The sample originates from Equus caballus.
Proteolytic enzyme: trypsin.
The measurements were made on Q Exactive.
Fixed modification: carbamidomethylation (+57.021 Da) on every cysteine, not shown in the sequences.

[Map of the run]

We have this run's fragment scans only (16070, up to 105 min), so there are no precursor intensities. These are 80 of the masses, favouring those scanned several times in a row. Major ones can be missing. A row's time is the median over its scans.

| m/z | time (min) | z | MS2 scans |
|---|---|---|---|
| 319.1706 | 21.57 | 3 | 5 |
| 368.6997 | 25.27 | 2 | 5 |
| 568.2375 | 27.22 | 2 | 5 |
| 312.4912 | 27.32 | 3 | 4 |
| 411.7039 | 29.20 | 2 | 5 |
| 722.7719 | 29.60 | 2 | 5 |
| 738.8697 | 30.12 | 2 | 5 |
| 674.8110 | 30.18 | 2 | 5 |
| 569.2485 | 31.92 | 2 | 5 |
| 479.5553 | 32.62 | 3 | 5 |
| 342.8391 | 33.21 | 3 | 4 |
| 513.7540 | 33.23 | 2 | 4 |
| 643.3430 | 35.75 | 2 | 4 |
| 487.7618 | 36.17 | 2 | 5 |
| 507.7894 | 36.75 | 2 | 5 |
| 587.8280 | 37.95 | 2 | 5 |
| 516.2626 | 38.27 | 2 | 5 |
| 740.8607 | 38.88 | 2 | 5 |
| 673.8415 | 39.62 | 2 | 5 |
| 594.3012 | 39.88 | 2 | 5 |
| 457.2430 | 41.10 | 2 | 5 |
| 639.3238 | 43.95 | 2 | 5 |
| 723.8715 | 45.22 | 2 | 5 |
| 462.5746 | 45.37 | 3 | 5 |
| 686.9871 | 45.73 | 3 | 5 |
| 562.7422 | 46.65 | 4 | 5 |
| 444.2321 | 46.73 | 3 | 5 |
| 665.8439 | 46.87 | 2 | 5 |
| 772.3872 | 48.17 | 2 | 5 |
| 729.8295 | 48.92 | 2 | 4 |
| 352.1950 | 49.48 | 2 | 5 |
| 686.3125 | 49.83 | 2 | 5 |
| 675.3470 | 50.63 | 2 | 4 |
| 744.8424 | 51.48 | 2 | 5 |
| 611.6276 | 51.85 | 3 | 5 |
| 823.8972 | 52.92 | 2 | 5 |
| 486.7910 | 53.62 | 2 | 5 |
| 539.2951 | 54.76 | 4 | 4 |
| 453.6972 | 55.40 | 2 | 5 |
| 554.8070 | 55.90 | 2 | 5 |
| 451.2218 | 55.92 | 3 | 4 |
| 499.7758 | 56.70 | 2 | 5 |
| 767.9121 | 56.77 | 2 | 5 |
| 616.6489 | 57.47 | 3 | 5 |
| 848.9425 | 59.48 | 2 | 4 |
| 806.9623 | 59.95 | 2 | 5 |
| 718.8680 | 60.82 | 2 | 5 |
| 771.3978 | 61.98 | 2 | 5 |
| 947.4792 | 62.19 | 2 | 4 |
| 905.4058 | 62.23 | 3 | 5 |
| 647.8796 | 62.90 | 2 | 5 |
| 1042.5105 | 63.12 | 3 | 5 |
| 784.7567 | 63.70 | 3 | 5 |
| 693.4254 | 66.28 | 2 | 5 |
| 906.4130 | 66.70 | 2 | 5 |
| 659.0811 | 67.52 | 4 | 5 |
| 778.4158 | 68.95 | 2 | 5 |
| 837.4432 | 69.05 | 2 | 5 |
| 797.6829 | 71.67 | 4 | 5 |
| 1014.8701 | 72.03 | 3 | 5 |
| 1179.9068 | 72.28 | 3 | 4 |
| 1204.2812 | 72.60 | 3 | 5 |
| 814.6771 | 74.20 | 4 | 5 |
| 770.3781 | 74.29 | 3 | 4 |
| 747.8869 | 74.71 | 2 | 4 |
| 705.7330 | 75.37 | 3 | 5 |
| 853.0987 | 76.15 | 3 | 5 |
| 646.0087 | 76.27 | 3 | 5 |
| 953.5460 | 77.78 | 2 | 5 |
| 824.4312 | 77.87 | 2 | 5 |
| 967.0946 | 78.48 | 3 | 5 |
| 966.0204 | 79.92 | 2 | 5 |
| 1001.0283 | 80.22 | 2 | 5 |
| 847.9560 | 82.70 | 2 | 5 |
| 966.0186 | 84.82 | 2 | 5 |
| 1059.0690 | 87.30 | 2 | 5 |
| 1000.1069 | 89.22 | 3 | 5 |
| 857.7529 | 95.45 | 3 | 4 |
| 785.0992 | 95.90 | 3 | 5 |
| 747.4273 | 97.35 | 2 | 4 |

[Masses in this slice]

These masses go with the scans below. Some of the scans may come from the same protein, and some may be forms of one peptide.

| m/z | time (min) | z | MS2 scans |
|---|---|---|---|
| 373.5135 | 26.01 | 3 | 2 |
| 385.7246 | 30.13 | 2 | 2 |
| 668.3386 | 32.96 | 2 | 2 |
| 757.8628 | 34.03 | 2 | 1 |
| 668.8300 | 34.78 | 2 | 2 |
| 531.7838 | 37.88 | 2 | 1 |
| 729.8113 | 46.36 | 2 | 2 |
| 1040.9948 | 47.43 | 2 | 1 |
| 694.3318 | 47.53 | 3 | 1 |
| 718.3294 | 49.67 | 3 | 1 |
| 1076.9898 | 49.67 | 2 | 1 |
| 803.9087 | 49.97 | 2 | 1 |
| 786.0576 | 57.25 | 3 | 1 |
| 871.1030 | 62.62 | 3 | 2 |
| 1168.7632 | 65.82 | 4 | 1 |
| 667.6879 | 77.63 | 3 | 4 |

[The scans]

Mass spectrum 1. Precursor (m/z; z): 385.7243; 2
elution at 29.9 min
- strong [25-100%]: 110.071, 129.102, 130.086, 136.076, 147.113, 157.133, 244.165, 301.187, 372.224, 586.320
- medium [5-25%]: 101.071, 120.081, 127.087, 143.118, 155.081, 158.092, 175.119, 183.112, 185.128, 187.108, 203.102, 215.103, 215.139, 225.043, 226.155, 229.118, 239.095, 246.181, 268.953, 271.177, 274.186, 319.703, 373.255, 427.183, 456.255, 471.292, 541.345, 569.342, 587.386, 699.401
Sequence: ALDVAGPK [high]
What each peak is:
a2	157.133
y6	586.320
y1-H2O	129.102
y2	244.165
y3	301.187
y4	372.224
y1	147.113
y1-NH3	130.086
y5	471.292
b2	185.128
y2-H2O	226.155
int. GP-CO	127.087
int. DV	215.103
int. GP	155.081
int. DV-CO	187.108
int. LD	229.118
y7	699.401

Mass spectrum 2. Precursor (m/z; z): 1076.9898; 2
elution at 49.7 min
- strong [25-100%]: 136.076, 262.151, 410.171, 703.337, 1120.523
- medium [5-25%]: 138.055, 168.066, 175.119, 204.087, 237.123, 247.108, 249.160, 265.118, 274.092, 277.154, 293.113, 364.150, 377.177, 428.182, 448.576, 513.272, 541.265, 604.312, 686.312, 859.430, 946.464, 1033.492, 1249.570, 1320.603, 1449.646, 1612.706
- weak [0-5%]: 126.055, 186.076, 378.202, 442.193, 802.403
Sequence: YTYIYEAESSSGVPGTADSR [high]
What each peak is:
y7	703.337
y2	262.151
Y immonium	136.076
b3-H2O	410.171
y12	1120.523
b2-H2O	247.108
y14	1320.603
b2	265.118
y16	1612.706
b3	428.182
y15	1449.646
y11	1033.492
y9	859.430
int. YI-CO	249.160
a2	237.123
int. YE	293.113
y13	1249.570
y10	946.464
y1	175.119
b5-H2O	686.312
a4	513.272
int. YI	277.154
b4	541.265
int. YEA	364.150
y3	377.177
y8	802.403
int. TYI	378.202
int. PGTAD	442.193

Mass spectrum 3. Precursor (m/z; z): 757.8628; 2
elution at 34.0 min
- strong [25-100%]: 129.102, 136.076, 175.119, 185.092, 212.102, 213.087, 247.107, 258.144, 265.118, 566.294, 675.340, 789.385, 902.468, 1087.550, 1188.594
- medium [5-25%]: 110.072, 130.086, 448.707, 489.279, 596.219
Sequence: DPNTGQLNGESNLR [high]
What each peak is:
y10	1087.550
y7	789.385
y8	902.468
y6	675.340
y1	175.119
int. PN	212.102
a2	185.092
y11	1188.594
b2	213.087
y4	489.279

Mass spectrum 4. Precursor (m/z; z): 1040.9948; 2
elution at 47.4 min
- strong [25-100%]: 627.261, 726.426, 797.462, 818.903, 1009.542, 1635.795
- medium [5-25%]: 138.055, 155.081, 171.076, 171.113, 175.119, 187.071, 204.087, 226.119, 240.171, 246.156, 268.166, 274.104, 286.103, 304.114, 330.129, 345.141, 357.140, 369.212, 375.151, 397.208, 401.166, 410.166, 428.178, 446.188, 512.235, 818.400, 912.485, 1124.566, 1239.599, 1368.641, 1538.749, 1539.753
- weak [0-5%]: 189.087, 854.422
Sequence: TSDAAPGLEDDPDAPAAQLAR [high]
What each peak is:
y10	1009.542
y8	797.462
y16	1635.795
y7	726.426
int. PGLEDD	627.261
y16^2 13C	818.903
b3	304.114
int. PG	155.081
y16^2	818.400
b4	375.151
int. PGLED	512.235
b3-H2O	286.103
int. PGLE	397.208
y12	1239.599
int. PGL	268.166
y13	1368.641
y11	1124.566
b5-H2O	428.178
y1	175.119
int. SDA	274.104
b5	446.188
y15 13C	1539.753
y15	1538.749
b4-H2O	357.140
int. DA	187.071
b2-H2O	171.076
int. SDAA	345.141
y2	246.156
int. GL	171.113
y9	912.485
int. APG	226.119
b2	189.087

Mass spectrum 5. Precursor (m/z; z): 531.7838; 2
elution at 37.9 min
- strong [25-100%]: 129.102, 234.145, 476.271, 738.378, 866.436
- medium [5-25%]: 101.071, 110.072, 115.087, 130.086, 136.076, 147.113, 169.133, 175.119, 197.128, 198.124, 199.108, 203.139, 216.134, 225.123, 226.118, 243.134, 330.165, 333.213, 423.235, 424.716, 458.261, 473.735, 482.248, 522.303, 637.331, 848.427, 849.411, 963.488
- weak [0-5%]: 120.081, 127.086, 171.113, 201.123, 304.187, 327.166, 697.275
Sequence: VPQTDVTFR [high]
What each peak is:
y6	738.378
y7	866.436
y8^2	482.248
y4	522.303
y1	175.119
y7-NH3	849.411
y5	637.331
y8-NH3^2	473.735
a2	169.133
y3	423.235
y7-H2O^2	424.716
b2	197.128
y8	963.488
y7-H2O	848.427
Q immonium	101.071
F immonium	120.081
int. PQT	327.166

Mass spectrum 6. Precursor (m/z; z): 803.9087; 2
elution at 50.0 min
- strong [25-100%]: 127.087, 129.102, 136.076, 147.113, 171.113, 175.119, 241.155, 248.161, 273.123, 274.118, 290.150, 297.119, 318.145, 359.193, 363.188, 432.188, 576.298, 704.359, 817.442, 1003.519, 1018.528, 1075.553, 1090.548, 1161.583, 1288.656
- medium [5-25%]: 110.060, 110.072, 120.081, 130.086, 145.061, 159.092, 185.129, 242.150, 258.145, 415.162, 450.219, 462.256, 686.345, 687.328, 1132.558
Sequence: IGSSTASWIQNVDTK [high]
What each peak is:
b2	171.113
y2	248.161
y3	363.188
y5	576.298
y7	817.442
y8	1003.519
y9	1090.548
y1	147.113
y6	704.359
y1-H2O	129.102
int. SW	274.118
y10	1161.583
y4	462.256
y6-NH3	687.328
y1-NH3	130.086
b3	258.145
W immonium	159.092
int. IQ	242.150
y6-H2O	686.345
int. GS	145.061

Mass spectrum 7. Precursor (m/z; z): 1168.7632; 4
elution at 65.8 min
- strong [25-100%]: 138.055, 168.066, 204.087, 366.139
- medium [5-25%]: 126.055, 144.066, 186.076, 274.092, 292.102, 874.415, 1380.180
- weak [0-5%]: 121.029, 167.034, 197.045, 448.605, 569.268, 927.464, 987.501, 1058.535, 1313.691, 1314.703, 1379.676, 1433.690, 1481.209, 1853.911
Sequence: N[Glycan:HexNAc4Hex5NeuAc1]ISEGFSGIPDNVDAALALPAHSYSGR [fairly high]
What each peak is:
ox HexNAc fragment	138.055
ox HexNAc	204.087
ox HexNAc-2H2O	168.066
ox HexHexNAc	366.139
ox HexNAc-H2O	186.076
ox NeuAc-H2O	274.092
y8	874.415
ox NeuAc	292.102
ox HexNAc fragment	144.066
Y0^2 13C	1380.180
Y1^2	1481.209
y10	1058.535
y9	987.501
Y0^2	1379.676
y18	1853.911
y18^2	927.464
y13 13C	1314.703
y5	569.268
y13	1313.691

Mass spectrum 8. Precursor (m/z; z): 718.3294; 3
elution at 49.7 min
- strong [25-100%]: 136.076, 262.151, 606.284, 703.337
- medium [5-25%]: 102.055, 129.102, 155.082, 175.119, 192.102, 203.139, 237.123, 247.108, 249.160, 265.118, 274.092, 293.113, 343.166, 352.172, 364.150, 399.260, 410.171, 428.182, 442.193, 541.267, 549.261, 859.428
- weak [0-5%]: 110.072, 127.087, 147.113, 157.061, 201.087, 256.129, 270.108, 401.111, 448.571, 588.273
The same neutral mass as scan 2, at another charge and at about the same time. Recurring here: scan 2's b2, b3, b4, y1, y2, y7 and y9.
Sequence: YTYIYEAESSSGVPGTADSR [fairly high]
What each peak is:
y7	703.337
y2	262.151
Y immonium	136.076
y6	606.284
y7^2	352.172
b3-H2O	410.171
b2	265.118
a2	237.123
int. PG	155.082
b3	428.182
b2-H2O	247.108
y9	859.428
y7-H2O^2	343.166
int. YE	293.113
E immonium	102.055
y1	175.119
int. PGTAD	442.193
y5	549.261
b4	541.267
int. YEA	364.150
int. PGT	256.129
int. EA	201.087
y6-H2O	588.273
int. PG-CO	127.087

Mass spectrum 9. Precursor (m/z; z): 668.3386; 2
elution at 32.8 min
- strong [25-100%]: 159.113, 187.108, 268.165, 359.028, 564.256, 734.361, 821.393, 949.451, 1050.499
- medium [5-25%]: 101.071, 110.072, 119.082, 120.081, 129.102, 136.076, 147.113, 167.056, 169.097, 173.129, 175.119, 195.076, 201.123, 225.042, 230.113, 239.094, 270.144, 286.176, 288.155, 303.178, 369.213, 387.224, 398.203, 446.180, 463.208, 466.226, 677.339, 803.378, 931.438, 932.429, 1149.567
Sequence: VSVTQSGLTCQR [high]
What each peak is:
y7	821.393
y9	1050.499
y6	734.361
b2	187.108
y8	949.451
a2	159.113
y4	564.256
b3-H2O	268.165
int. TQ	230.113
y1	175.119
y3	463.208
y8-NH3	932.429
int. VT	201.123
b2-H2O	169.097
y5	677.339
Q immonium	101.071
int. SVT-H2O	270.144
int. VT-CO	173.129
y8-H2O^2	466.226
y10	1149.567
int. SVT	288.155
b4-H2O	369.213
b4	387.224
y8-H2O	931.438
y2	303.178
y3-NH3	446.180
b3	286.176
y7-H2O	803.378

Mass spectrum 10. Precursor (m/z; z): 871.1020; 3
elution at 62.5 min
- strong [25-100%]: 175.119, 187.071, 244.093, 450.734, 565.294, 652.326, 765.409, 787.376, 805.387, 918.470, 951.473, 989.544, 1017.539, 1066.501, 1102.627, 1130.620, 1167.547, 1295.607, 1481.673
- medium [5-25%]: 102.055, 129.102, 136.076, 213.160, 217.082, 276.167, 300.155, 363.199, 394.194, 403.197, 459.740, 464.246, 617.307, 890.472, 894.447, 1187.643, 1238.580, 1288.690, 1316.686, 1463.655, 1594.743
Sequence: DRMTISTLVLGEGATDGEISTTSTR [high]
What each peak is:
b8	918.470
b9	1017.539
y6	652.326
y9	951.473
y11	1167.547
y7	765.409
y10	1066.501
y13	1295.607
b7	805.387
a9	989.544
b10	1130.620
y15	1481.673
b8-H2O^2	450.734
int. GE	187.071
y5	565.294
int. GEG	244.093
b7-H2O	787.376
y1	175.119
a10	1102.627
y3	363.199
b8^2	459.740
b12	1316.686
a8	890.472
y4	464.246
b5-H2O^2	300.155
E immonium	102.055
b5	617.307
a12	1288.690
y8	894.447
y12	1238.580
int. LV	213.160
y16	1594.743
y2	276.167
b7^2	403.197
b7-H2O^2	394.194
int. TD	217.082
b11	1187.643
y15-H2O	1463.655

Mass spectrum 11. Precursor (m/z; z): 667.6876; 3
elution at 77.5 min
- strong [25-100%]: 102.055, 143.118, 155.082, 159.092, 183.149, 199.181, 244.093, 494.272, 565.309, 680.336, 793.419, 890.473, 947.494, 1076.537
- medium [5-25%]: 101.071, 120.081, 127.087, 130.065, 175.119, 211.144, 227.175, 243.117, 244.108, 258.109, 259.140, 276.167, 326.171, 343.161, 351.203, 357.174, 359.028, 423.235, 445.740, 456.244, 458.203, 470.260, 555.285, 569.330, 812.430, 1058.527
Sequence: LIQDVWGIEGPIDAAFTR [high]
What each peak is:
y6	680.336
y5	565.309
y9	947.494
int. PI-CO	183.149
a2	199.181
y8	890.473
W immonium	159.092
int. QD	244.093
y10	1076.537
y4	494.272
int. GP	155.082
E immonium	102.055
y7	793.419
y1	175.119
int. GP-CO	127.087
int. QDV	343.161
y3	423.235
b7	812.430
b4	470.260
int. PID	326.171
int. WG	244.108
b2	227.175
y8^2	445.740
y2-NH3	259.140
Q immonium	101.071
int. PI	211.144
y10-H2O	1058.527
int. IQD	357.174
y2	276.167
int. DAA	258.109
int. DVWG	458.203
F immonium	120.081
int. IQDV	456.244
b5	569.330

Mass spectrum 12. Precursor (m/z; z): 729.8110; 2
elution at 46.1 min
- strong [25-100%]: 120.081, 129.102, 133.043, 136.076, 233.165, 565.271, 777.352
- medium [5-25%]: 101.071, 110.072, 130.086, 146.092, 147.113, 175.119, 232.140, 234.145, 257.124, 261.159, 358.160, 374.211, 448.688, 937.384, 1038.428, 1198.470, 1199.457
Sequence: FICTCPDGFQ[Deamidated]GR [fairly high]
What each peak is:
F immonium	120.081
a2	233.165
C(cam) immonium	133.043
y7	777.352
y5	565.271
y10	1198.470
y1	175.119
y2	232.140
y9	1038.428
y8	937.384
b2	261.159

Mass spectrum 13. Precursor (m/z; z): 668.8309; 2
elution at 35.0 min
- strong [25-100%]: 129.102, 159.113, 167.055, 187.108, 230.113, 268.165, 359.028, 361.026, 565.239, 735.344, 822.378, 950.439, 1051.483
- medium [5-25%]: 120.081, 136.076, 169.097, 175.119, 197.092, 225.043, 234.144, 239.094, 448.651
Relative to scan 9, this peptide measures about 0.98 Da heavier. Shared peaks include that scan's b2 and y1. Shifted by that mass: that scan's y4 to 565.239, y6 to 735.344, y7 to 822.378, y8 to 950.439, y9 to 1051.483.
Sequence: VSVTQSGLTCQ[Deamidated]R [high]
What each peak is:
y7	822.378
y9	1051.483
b2	187.108
y6	735.344
b3-H2O	268.165
a2	159.113
y8	950.439
int. TQ	230.113
y4	565.239
y1	175.119
b2-H2O	169.097

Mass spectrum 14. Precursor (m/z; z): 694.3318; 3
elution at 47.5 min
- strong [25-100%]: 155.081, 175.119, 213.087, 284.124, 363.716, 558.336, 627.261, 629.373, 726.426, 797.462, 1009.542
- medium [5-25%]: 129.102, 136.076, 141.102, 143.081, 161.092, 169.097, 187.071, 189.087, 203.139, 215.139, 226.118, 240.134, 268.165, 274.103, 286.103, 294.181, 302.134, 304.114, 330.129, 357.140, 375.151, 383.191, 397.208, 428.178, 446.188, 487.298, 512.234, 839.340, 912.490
The same neutral mass as scan 4, at another charge and at about the same time. Recurring here: that scan's b3, b4, b5, y1, y7, y8, y9 and y10.
Sequence: TSDAAPGLEDDPDAPAAQLAR [high]
What each peak is:
y7	726.426
int. PGLEDD	627.261
y6	629.373
int. DP	213.087
y10	1009.542
y8	797.462
y7^2	363.716
int. PG	155.081
y5	558.336
int. PDA	284.124
y1	175.119
int. PGLE	397.208
int. PGLED	512.234
b3	304.114
int. AP	169.097
int. AP-CO	141.102
b4	375.151
y9	912.490
int. PGL	268.165
b3-H2O	286.103
b5-H2O	428.178
int. AAP	240.134
b5	446.188
b2	189.087
y4	487.298
int. DA	187.071
b4-H2O	357.140
int. AA	143.081
a2	161.092
int. SDA	274.103
int. APG	226.118

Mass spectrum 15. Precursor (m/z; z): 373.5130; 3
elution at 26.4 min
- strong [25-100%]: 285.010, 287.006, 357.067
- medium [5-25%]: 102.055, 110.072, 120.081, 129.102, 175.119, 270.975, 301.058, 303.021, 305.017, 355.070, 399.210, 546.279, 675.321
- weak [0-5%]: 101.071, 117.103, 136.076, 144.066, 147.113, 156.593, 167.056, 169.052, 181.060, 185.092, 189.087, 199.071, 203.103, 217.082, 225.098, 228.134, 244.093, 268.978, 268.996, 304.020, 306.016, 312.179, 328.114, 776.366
Sequence: VQDTEFSHR [high]
What each peak is:
y1	175.119
y3	399.210
y4	546.279
E immonium	102.055
F immonium	120.081
H immonium	110.072
y5	675.321
y2	312.179
Q immonium	101.071
y6	776.366
b2	228.134
y2^2	156.593

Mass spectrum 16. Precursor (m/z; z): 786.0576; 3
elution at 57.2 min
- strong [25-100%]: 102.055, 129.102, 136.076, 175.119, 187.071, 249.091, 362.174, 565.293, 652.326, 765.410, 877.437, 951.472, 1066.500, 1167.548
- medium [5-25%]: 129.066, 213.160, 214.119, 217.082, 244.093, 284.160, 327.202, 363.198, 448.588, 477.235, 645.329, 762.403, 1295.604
Against scan 10, this peptide measures about 255.13 Da lighter. Shared peaks include that scan's y3, y5, y6, y7, y9, y10, y11 and y13. Moved by the same mass: scan 10's b5 to 362.174 (b3 here), b9 to 762.403 (b7 here).
Sequence: M[Oxidation]TISTLVLGEGATDGEISTTSTR [high]
What each peak is:
y6	652.326
y9	951.472
y7	765.410
int. GE	187.071
y10	1066.500
y1	175.119
E immonium	102.055
b2	249.091
y5	565.293
b3	362.174
y11	1167.548
int. GEG	244.093
y3	363.198
y13	1295.604
b6-H2O	645.329
int. LV	213.160
int. GA	129.066
b7	762.403
int. TD	217.082

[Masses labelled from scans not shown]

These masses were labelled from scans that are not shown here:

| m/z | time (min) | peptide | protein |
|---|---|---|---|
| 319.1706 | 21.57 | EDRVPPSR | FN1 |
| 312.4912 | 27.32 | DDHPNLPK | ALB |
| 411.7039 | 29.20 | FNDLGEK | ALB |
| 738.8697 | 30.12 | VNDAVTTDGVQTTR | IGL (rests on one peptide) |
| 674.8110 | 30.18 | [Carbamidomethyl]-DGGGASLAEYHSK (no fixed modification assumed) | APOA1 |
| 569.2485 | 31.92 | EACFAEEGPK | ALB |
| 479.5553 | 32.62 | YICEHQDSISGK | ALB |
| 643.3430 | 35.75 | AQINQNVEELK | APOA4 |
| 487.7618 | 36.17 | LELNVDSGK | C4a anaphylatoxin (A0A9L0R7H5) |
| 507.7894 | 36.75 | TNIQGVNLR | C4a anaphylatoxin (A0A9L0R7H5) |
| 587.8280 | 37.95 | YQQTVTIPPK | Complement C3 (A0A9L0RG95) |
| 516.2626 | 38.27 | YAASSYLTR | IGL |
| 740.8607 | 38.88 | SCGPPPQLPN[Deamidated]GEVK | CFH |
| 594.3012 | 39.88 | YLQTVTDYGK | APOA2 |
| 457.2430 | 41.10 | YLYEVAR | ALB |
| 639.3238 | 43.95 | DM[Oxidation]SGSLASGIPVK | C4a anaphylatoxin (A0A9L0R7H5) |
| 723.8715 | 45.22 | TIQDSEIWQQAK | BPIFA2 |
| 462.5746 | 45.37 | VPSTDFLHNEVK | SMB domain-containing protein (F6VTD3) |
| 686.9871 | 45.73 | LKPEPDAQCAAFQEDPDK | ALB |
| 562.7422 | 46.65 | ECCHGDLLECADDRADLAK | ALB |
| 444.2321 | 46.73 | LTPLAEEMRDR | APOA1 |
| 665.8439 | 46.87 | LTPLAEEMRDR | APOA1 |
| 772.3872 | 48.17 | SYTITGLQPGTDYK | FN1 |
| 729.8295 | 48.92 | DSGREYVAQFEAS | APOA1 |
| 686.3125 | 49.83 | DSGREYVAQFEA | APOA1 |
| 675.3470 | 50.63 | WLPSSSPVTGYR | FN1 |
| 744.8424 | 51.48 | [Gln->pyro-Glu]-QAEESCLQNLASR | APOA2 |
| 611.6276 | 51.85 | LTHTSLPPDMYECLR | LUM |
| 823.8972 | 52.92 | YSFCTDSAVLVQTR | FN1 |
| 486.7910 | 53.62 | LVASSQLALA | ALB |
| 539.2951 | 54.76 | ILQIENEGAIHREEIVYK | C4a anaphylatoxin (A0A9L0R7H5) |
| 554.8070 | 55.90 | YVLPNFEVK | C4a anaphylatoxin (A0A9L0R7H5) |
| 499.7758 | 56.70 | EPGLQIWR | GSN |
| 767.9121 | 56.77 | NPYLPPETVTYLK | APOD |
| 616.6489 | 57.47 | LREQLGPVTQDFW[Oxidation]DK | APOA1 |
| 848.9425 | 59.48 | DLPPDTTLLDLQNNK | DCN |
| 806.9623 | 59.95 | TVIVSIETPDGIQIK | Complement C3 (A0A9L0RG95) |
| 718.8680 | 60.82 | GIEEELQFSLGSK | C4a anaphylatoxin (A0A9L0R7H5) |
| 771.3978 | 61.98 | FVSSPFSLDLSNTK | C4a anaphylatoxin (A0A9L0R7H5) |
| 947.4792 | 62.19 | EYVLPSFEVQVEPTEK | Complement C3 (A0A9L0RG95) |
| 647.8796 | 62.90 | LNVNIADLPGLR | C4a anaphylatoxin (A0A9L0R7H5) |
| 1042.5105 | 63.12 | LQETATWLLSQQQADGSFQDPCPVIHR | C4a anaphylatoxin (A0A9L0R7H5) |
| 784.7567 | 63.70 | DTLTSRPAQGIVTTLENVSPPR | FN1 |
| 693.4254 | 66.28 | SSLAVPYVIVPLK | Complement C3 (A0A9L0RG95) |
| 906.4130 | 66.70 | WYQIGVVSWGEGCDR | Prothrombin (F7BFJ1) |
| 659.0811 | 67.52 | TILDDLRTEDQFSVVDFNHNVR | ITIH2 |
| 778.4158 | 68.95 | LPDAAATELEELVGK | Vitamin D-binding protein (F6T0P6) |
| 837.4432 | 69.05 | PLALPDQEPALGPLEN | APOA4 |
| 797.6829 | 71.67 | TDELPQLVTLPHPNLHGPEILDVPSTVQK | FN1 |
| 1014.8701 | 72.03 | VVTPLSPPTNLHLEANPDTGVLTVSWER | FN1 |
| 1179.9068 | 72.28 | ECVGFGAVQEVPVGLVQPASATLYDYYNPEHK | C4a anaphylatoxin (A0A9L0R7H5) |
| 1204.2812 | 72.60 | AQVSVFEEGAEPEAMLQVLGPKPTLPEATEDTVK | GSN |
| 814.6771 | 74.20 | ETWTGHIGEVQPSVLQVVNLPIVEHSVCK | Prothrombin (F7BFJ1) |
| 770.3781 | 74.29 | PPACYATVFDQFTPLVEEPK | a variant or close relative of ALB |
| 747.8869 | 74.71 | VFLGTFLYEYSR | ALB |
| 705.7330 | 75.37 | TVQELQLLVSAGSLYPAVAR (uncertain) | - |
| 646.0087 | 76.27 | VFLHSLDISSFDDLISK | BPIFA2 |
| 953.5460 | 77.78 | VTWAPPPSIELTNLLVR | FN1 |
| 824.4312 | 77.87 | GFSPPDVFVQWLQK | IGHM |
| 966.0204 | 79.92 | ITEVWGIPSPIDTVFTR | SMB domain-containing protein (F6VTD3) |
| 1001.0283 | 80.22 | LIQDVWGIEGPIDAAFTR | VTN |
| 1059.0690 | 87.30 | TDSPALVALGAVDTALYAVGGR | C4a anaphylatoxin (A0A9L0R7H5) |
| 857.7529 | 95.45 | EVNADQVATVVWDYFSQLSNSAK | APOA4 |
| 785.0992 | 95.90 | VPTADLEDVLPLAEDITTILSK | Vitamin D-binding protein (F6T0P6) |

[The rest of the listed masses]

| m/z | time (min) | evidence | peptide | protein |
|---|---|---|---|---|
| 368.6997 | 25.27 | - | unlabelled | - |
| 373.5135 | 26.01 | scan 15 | VQDTEFSHR | APOB |
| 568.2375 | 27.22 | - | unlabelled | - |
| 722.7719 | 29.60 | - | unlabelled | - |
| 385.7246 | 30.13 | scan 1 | ALDVAGPK | HABP2 |
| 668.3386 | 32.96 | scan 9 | VSVTQSGLTCQR | PLG |
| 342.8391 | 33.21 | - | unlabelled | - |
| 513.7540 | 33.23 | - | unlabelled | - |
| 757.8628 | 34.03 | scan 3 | DPNTGQLNGESNLR | APOB |
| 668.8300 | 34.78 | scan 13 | VSVTQSGLTCQ[Deamidated]R | PLG |
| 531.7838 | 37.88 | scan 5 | VPQTDVTFR | APOB |
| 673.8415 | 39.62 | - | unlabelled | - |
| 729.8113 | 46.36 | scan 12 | FICTCPDGFQ[Deamidated]GR | HABP2 |
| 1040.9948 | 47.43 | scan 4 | TSDAAPGLEDDPDAPAAQLAR | PCSK1N |
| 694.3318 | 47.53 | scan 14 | TSDAAPGLEDDPDAPAAQLAR | PCSK1N |
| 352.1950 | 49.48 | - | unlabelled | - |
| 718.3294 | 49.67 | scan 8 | YTYIYEAESSSGVPGTADSR | APOB |
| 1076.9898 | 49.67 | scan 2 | YTYIYEAESSSGVPGTADSR | APOB |
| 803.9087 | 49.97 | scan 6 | IGSSTASWIQNVDTK | APOB |
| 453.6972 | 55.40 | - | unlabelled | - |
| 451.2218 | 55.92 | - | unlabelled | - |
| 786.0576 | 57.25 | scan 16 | M[Oxidation]TISTLVLGEGATDGEISTTSTR | AMBP |
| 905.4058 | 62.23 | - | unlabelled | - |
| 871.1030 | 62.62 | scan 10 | DRMTISTLVLGEGATDGEISTTSTR | AMBP |
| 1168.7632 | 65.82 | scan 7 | N[Glycan:HexNAc4Hex5NeuAc1]ISEGFSGIPDNVDAALALPAHSYSGR | VTN |
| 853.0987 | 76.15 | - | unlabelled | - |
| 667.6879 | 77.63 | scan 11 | LIQDVWGIEGPIDAAFTR | VTN |
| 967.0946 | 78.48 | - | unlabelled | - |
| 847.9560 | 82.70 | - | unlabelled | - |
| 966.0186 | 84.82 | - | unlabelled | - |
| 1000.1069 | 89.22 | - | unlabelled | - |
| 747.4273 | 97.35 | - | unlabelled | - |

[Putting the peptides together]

- Scans 1 and 12: 2 peptides of Factor VII-activating protease (HABP2, A0A5F5PJC3). These scans cover residues 133-144 and 237-244 of its 519 residues.
- Scans 2, 3, 5, 6, 8 and 15: 5 peptides of Apolipoprotein B (APOB, A0A3Q2HRX3). These scans cover residues 47-66, 1211-1219, 1503-1516, 1853-1861 and 2235-2249 of its 4562 residues.
- Scans 7 and 11: 2 peptides of Vitronectin (VTN, F6V881). These scans cover residues 199-216 and 246-272 of its 485 residues.
- Scans 10 and 16: 2 peptides of Protein AMBP (AMBP, A0A5F5PEG5). These scans cover residues 61-85 of its 352 residues.